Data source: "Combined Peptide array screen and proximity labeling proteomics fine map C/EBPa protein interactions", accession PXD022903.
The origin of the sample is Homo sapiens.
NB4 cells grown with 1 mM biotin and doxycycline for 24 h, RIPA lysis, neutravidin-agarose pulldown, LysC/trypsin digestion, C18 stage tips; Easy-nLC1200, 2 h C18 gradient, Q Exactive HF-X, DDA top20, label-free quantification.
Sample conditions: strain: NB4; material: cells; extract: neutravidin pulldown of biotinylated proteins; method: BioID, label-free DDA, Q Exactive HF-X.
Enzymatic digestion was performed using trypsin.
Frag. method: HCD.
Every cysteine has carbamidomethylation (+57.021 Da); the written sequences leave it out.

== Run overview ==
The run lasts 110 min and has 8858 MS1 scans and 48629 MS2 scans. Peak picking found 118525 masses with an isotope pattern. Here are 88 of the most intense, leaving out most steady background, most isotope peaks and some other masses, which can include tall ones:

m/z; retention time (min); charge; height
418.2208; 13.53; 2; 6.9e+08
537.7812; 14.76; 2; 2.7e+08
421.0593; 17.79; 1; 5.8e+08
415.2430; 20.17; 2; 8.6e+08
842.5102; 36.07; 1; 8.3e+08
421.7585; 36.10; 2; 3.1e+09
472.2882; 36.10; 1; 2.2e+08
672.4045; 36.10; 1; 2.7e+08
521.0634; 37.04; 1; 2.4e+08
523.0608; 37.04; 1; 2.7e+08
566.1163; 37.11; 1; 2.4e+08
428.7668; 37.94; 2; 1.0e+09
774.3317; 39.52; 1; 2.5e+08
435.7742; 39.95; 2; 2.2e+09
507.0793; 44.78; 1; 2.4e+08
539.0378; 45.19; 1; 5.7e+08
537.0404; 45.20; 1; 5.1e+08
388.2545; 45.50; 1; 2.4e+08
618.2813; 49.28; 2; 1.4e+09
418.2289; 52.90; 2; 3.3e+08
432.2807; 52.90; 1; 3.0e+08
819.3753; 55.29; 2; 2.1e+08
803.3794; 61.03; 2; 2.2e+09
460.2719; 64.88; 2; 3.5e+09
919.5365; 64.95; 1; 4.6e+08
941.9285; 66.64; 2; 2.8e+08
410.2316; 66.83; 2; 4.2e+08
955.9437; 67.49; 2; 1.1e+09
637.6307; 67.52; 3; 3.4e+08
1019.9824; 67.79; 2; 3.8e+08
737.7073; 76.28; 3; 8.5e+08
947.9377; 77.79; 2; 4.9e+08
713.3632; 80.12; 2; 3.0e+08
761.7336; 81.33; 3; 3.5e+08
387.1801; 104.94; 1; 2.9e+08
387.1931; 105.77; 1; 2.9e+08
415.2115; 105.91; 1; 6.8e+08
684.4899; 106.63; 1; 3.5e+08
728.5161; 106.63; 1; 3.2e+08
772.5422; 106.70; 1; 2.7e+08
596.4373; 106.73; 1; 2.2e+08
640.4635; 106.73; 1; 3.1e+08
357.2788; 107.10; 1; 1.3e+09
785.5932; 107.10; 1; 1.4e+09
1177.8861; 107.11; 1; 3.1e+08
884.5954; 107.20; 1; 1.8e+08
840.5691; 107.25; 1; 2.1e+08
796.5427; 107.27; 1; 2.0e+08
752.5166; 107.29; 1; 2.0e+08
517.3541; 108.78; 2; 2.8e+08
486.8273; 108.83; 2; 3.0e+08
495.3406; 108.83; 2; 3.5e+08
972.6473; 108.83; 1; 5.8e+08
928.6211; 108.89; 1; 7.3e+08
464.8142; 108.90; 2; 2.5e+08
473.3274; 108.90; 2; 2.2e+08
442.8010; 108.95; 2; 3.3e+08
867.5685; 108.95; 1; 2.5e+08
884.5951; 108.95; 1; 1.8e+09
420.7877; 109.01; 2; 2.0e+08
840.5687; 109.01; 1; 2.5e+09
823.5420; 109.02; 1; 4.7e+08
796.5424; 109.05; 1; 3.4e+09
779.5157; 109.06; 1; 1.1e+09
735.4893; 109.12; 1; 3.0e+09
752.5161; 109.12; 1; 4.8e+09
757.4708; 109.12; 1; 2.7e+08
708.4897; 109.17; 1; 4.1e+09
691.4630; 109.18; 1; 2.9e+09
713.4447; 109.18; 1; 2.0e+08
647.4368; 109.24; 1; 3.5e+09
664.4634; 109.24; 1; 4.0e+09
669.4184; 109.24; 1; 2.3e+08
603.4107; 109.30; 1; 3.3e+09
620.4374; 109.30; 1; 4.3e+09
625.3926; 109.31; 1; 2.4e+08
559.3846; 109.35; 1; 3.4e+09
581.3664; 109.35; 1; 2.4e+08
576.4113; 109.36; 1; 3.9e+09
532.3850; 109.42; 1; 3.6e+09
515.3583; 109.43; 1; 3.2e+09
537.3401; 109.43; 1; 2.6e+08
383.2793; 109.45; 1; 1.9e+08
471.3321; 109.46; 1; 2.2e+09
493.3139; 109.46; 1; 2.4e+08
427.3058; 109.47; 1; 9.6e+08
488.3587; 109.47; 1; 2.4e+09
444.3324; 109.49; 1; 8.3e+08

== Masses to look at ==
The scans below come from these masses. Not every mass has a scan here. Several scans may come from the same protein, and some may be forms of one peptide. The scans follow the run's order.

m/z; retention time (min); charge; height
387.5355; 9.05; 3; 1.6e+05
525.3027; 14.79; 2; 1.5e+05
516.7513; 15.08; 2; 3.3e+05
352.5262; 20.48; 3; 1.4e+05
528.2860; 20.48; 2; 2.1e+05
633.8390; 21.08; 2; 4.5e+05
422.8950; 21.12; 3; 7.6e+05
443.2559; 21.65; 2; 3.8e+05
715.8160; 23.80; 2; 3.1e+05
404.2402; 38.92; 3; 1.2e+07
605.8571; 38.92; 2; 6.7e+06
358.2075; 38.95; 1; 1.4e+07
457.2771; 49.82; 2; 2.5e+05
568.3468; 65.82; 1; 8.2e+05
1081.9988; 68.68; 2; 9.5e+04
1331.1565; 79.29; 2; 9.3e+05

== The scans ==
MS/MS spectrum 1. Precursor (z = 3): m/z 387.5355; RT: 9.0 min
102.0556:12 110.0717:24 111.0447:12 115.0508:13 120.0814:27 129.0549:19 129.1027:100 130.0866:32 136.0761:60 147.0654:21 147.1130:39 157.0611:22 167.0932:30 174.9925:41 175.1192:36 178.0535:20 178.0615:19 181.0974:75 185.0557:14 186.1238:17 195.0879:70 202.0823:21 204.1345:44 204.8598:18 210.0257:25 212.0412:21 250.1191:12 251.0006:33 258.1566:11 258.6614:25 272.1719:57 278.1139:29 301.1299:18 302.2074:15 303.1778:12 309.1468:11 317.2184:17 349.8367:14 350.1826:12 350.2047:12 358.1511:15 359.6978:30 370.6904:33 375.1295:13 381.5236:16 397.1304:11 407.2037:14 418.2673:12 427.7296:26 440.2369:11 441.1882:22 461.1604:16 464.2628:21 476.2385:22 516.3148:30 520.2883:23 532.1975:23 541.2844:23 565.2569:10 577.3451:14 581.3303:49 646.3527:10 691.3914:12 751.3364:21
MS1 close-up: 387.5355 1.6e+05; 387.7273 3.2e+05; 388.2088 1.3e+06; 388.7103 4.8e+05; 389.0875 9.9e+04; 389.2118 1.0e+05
Fragment annotation: 147.1130: y1; 516.3148: y5; 258.6614: y5++; 301.1299: b2; 461.1604: b3; 532.1975: b4; 129.1027: y1-H2O; 130.0866: y1-NH3; 110.0717: imm. H; 136.0761: imm. Y
Top hit: YHCAIPGSKK
ID confidence: 95%
From: Intermembrane lipid transfer protein VPS13C (VPS13C, Q709C8)
Likely also present: GHYTIGK [z=2] - 195.0879: b2; 204.1345: y2; 317.2184: y3; 358.1511: b3; 418.2673: y4; 581.3303: y5

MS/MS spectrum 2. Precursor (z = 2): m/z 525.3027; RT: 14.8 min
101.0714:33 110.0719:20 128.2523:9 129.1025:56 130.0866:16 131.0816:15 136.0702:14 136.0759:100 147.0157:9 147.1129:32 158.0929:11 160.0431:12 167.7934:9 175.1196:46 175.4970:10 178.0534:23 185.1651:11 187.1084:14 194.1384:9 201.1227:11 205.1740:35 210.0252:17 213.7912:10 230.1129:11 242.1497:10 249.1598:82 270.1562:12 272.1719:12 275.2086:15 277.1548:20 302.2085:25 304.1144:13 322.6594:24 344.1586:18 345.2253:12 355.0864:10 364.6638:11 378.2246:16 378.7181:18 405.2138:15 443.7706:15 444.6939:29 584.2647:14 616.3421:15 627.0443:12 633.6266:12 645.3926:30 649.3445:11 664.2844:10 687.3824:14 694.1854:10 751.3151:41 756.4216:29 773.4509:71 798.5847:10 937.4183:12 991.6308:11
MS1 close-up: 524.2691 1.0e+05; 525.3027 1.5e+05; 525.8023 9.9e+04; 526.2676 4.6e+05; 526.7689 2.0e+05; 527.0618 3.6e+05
Fragment annotation: 147.1129: y1; 275.2086: y2; 645.3926: y6; 773.4509: y7; 443.7706: y8++; 277.1548: b2; 405.2138: b3; 129.1025: y1-H2O; 130.0866: y1-NH3; 756.4216: y7-NH3; 378.2246: y7-H2O++; 378.7181: y7-NH3++; 249.1598: a2; 101.0714: imm. Q; 136.0759: imm. Y
Top hit: YLQAEAVKK
ID confidence: 80%
From: Sentrin-specific protease 3 (SENP3, Q9H4L4), if the peptide is right

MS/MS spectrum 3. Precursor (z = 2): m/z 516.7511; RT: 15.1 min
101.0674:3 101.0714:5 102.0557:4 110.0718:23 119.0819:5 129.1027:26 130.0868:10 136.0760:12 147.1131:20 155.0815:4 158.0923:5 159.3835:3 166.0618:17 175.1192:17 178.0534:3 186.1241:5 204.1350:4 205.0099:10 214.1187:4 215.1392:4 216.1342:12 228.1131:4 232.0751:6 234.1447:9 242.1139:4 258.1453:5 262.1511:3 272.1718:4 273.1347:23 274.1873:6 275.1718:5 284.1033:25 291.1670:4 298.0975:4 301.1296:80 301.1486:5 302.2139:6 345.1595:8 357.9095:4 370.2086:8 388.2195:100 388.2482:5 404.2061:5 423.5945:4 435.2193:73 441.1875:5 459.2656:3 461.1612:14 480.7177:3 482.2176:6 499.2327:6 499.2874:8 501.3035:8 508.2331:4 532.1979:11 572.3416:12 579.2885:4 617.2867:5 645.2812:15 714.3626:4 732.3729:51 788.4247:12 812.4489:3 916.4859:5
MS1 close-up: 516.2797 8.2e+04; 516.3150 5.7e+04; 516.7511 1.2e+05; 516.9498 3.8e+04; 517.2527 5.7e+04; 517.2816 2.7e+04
Compared with scan 1, this peptide measures about 128.10 Da lighter. Recurring here: that scan's b2, b3, b4 and y1. Shifted by that mass: scan 1's y5 to 388.2195 (y4 here).
Fragment annotation: 147.1131: y1; 234.1447: y2; 291.1670: y3; 388.2195: y4; 501.3035: y5; 572.3416: y6; 732.3729: y7; 435.2193: y8++; 301.1296: b2; 461.1612: b3; 532.1979: b4; 645.2812: b5; 129.1027: y1-H2O; 130.0868: y1-NH3; 216.1342: y2-H2O; 370.2086: y4-H2O; 714.3626: y7-H2O; 273.1347: a2; 617.2867: a5; 508.2331: prec-NH3++; 155.0815: int(PG); 232.0751: int(CA); 242.1139: int(PGS); 298.0975: int(HC); 345.1595: int(CAI); 482.2176: int(HCAI); 110.0718: imm. H; 136.0760: imm. Y
Top hit: YHCAIPGSK
ID confidence: 99%
From: Intermembrane lipid transfer protein VPS13C (VPS13C, Q709C8)

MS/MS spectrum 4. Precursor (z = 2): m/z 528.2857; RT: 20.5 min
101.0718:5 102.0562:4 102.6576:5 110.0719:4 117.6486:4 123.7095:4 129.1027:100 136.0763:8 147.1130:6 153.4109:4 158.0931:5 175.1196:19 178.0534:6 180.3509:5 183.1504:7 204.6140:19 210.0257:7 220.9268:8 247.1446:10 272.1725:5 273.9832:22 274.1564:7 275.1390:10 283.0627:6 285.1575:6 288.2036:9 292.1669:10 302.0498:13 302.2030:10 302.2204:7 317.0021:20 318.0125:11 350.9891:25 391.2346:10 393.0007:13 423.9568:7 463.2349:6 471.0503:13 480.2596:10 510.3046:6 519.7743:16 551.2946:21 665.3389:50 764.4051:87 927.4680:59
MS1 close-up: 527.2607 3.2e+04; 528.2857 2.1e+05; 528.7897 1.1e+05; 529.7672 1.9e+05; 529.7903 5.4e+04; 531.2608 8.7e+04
Fragment annotation: 175.1196: y1; 480.2596: y4; 551.2946: y5; 665.3389: y6; 764.4051: y7; 927.4680: y8; 292.1669: b2; 391.2346: b3; 158.0931: y1-NH3; 463.2349: y4-NH3; 274.1564: b2-H2O; 275.1390: b2-NH3; 519.7743: prec-NH3++; 285.1575: int(VNA); 136.0763: imm. Y
Top hit: KYVNAFSAR
ID confidence: 99%
From: Transcriptional activator Myb (MYB, P10242)

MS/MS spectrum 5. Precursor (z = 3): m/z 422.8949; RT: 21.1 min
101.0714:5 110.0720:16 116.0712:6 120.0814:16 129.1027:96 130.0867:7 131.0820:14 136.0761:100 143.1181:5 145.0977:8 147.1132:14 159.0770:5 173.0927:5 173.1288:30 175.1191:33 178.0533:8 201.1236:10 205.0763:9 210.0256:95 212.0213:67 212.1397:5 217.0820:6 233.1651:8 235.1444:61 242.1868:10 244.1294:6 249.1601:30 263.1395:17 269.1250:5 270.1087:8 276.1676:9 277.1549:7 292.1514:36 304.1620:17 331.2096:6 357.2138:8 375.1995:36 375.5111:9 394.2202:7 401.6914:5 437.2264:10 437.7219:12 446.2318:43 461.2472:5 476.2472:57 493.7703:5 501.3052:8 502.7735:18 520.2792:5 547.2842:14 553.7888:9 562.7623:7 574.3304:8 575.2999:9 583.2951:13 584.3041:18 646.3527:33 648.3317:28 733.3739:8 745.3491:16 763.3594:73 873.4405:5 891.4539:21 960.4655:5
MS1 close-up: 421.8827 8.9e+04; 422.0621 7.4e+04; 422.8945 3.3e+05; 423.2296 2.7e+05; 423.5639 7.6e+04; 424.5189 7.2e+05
Fragment annotation: 175.1191: y1; 304.1620: y2; 375.1995: y3; 476.2472: y4; 547.2842: y5; 648.3317: y6; 763.3594: y7; 891.4539: y8; 446.2318: y8++; 502.7735: y9++; 584.3041: y10++; 263.1395: b2; 745.3491: y7-H2O; 873.4405: y8-H2O; 437.2264: y8-H2O++; 437.7219: y8-NH3++; 493.7703: y9-H2O++; 575.2999: y10-H2O++; 235.1444: a2; 145.0977: int(TA-CO); 173.0927: int(TA); 217.0820: int(DT); 242.1868: int(LK); 244.1294: int(KD); 249.1601: int(YL-CO); 277.1549: int(YL); 357.2138: int(LKD); 520.2792: int(YLKD); 136.0761: imm. Y
Top hit: VYLKDTATAER
ID confidence: 99%
From: Intermembrane lipid transfer protein VPS13C (VPS13C, Q709C8)

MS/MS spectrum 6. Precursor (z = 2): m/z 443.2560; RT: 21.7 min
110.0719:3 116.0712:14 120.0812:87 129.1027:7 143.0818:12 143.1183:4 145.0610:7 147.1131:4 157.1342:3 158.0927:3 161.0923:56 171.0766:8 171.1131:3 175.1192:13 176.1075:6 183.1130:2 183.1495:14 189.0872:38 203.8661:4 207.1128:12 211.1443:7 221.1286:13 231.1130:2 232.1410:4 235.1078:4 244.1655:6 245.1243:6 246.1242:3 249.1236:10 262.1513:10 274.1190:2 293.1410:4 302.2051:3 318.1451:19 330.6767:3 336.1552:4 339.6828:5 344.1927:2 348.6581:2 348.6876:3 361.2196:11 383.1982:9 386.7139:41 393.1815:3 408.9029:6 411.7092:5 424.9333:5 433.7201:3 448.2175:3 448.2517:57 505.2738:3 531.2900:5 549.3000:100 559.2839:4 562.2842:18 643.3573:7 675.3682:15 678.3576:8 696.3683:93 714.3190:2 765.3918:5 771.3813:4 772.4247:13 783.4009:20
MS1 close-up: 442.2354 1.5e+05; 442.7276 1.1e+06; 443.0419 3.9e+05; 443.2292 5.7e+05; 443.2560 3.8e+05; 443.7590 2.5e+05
Fragment annotation: 147.1131: y1; 246.1242: y4++; 562.2842: y5; 675.3682: y6; 772.4247: y7; 386.7139: y7++; 211.1443: b2; 129.1027: y1-H2O; 183.1495: a2
Top hit: IPIANTEK
ID confidence: 90%
From: Cyclin-T2 (CCNT2, O60583)
Likely also present: TSFTSVSR [z=2] - 175.1192: y1; 189.0872: b2; 262.1513: y2; 336.1552: b3; 361.2196: y3; 448.2517: y4; 549.3000: y5; 696.3683: y6; 783.4009: y7

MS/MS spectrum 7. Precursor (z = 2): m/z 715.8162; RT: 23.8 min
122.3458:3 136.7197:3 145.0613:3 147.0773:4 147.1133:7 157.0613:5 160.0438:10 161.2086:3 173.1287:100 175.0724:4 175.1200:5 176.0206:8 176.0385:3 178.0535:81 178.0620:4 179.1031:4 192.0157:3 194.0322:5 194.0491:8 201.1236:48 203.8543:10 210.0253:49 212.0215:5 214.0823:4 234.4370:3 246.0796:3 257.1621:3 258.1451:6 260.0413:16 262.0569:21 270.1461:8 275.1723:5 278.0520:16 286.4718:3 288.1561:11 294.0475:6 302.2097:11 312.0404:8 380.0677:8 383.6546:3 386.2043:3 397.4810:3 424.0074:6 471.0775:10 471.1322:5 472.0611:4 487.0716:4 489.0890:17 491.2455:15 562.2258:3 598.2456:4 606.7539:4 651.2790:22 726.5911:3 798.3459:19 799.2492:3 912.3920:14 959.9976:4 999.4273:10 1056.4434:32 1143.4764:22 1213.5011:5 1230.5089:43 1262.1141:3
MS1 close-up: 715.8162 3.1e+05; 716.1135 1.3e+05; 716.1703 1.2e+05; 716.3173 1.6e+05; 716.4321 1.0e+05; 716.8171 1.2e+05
Fragment annotation: 147.1133: y1; 275.1723: y2; 491.2455: y4; 651.2790: y5; 798.3459: y6; 912.3920: y7; 999.4273: y8; 1056.4434: y9; 1143.4764: y10; 1230.5089: y11; 201.1236: b2; 288.1561: b3; 257.1621: y2-H2O; 258.1451: y2-NH3; 386.2043: y3-H2O; 606.7539: y11-H2O++; 270.1461: b3-H2O; 173.1287: a2; 145.0613: int(SG); 147.0773: int(SS-CO); 157.0613: int(SS-H2O); 175.0724: int(SS)
Top hit: SLSSGSNFCSEQK
ID confidence: 99%
From: Methyl-CpG-binding domain protein 4 (MBD4, O95243)

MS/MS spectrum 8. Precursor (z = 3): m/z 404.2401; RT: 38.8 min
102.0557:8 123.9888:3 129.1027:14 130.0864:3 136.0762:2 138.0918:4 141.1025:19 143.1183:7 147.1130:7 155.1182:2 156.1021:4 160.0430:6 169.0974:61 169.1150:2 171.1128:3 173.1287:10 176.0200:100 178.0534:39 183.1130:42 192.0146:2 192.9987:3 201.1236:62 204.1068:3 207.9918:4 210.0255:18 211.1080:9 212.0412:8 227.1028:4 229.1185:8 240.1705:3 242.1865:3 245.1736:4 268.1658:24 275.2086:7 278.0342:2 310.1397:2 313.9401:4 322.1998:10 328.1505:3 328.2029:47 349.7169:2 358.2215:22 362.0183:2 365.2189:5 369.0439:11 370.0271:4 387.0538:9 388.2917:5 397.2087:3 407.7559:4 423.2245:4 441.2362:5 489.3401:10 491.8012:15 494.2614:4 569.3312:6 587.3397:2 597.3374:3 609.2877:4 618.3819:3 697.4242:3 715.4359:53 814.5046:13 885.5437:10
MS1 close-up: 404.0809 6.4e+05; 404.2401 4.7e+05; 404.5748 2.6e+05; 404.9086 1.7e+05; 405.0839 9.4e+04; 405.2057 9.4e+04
Fragment annotation: 147.1130: y1; 275.2086: y2; 388.2917: y3; 489.3401: y4; 245.1736: y4++; 618.3819: y5; 715.4359: y6; 358.2215: y6++; 814.5046: y7; 407.7559: y7++; 885.5437: y8; 491.8012: y9++; 328.2029: y9+++; 229.1185: b2; 397.2087: b4; 129.1027: y1-H2O; 130.0864: y1-NH3; 697.4242: y6-H2O; 211.1080: b2-H2O; 102.0557: a1; 201.1236: a2; 268.1658: int(VPA); 310.1397: int(PET-H2O); 328.1505: int(PET); 365.2189: int(PAVP); 441.2362: int(PETL); 494.2614: int(PAVPE); 569.3312: int(PETLK)
Top hit: EVPAVPETLKK
ID confidence: 99%
From: Large ribosomal subunit protein uL30 (RPL7, P18124)

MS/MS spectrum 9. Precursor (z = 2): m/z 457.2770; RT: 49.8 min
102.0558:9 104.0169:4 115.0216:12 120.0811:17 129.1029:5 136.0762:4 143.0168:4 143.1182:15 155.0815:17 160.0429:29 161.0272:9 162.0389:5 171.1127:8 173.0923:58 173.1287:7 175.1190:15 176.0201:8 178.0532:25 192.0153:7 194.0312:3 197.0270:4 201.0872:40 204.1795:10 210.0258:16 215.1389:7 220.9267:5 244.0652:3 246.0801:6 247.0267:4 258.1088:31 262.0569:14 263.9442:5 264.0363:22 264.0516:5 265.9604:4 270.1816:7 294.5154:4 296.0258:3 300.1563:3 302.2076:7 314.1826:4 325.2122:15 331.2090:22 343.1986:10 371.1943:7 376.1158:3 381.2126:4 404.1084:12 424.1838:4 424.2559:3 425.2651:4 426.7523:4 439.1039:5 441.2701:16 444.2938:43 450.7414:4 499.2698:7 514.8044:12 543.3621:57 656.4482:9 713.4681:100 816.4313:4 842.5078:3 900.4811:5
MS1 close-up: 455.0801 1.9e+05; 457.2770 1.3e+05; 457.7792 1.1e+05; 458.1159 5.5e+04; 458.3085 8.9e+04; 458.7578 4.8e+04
Fragment annotation: 175.1190: y1; 331.2090: y3; 444.2938: y4; 543.3621: y5; 656.4482: y6; 713.4681: y7; 842.5078: y8; 201.0872: b2; 258.1088: b3; 371.1943: b4; 314.1826: y3-NH3; 173.0923: a2; 343.1986: a4; 143.1182: int(GL-CO); 171.1127: int(GL); 270.1816: int(GLV); 300.1563: int(EGL); 102.0558: imm. E
Top hit: AEGLVIGVR
ID confidence: 99%
From: Intermembrane lipid transfer protein VPS13C (VPS13C, Q709C8)

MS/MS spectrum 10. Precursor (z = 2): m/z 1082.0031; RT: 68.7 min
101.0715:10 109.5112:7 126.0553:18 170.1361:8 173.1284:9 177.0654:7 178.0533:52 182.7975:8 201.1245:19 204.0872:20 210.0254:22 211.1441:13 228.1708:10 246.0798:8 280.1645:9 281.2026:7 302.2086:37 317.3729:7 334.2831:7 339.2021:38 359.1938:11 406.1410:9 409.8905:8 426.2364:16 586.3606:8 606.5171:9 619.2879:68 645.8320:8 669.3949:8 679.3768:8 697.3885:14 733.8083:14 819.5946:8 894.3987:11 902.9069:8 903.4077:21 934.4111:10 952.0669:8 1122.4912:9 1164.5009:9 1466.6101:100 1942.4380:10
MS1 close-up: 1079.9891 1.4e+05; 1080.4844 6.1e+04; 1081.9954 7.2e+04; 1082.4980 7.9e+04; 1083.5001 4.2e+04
Fragment annotation: 619.2879: y6; 934.4111: y8; 1122.4912: y10; 1466.6101: y13; 733.8083: y13++; 902.9069: y16++; 201.1245: b2; 359.1938: b4; 697.3885: b7; 894.3987: y16-NH3++; 679.3768: b7-H2O; 173.1284: a2; 669.3949: a7; 211.1441: int(PL); 339.2021: int(PLQ); 426.2364: int(SPLQ); 101.0715: imm. Q
Top hit: SLASPLQPCSSTWEPASCGK
ID confidence: 90%
From: Transcriptional activator Myb (MYB, P10242)

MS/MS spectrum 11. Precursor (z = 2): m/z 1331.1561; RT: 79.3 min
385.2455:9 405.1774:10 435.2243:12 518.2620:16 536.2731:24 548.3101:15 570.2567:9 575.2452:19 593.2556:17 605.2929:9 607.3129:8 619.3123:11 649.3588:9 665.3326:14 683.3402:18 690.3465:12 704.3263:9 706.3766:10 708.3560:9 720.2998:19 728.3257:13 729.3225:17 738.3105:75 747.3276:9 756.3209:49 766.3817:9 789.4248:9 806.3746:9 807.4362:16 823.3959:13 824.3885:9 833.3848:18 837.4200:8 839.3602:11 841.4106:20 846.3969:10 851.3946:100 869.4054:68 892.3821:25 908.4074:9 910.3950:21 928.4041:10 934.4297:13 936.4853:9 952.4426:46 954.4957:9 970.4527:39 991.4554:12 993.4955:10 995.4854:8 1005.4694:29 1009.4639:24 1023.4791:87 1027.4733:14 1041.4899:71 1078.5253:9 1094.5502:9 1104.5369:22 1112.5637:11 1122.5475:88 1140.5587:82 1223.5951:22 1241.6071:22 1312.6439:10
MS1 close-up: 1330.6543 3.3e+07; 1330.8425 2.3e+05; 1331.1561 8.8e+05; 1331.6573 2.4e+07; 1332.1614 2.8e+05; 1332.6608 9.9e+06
Fragment annotation: 823.3959: y7; 1009.4639: y8; 1223.5951: y21++; 435.2243: b4; 1122.5475: b10; 806.3746: y7-NH3; 991.4554: y8-H2O; 1005.4694: y17-H2O++; 1104.5369: b10-H2O; 1094.5502: a10
Top hit: ITGYVVEMQTKGSEKWSTCTQVK via the M+1 peak
ID confidence: 60%
From: Titin (TTN, Q8WZ42), if the peptide is right

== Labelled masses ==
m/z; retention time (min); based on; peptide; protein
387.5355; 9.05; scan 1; YHCAIPGSKK; VPS13C
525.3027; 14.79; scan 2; YLQAEAVKK (uncertain); SENP3, if the peptide is right
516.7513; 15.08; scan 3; YHCAIPGSK; VPS13C
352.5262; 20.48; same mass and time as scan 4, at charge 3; KYVNAFSAR; MYB
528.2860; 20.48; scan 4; KYVNAFSAR; MYB
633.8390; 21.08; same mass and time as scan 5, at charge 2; VYLKDTATAER; VPS13C
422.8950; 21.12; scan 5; VYLKDTATAER; VPS13C
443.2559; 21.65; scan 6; IPIANTEK; CCNT2
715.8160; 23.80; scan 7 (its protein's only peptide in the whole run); SLSSGSNFCSEQK; MBD4 (rests on one peptide)
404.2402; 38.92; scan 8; EVPAVPETLKK; RPL7
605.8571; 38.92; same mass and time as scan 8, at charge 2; EVPAVPETLKK; RPL7
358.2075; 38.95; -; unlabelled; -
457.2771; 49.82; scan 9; AEGLVIGVR; VPS13C
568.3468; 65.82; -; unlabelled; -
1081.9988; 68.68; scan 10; SLASPLQPCSSTWEPASCGK; MYB
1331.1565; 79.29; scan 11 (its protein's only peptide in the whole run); ITGYVVEMQTKGSEKWSTCTQVK via the M+1 peak (uncertain); TTN, if the peptide is right (rests on one peptide)

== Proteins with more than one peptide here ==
- Scans 1, 3, 5 and 9: 4 peptides of Intermembrane lipid transfer protein VPS13C (VPS13C, Q709C8). These scans cover residues 3456-3464, 3634-3643 and 3711-3721 of its 3753 residues.
- Scans 4 and 10: 2 peptides of Transcriptional activator Myb (MYB, P10242). These scans cover residues 596-615 and 628-636 of its 640 residues.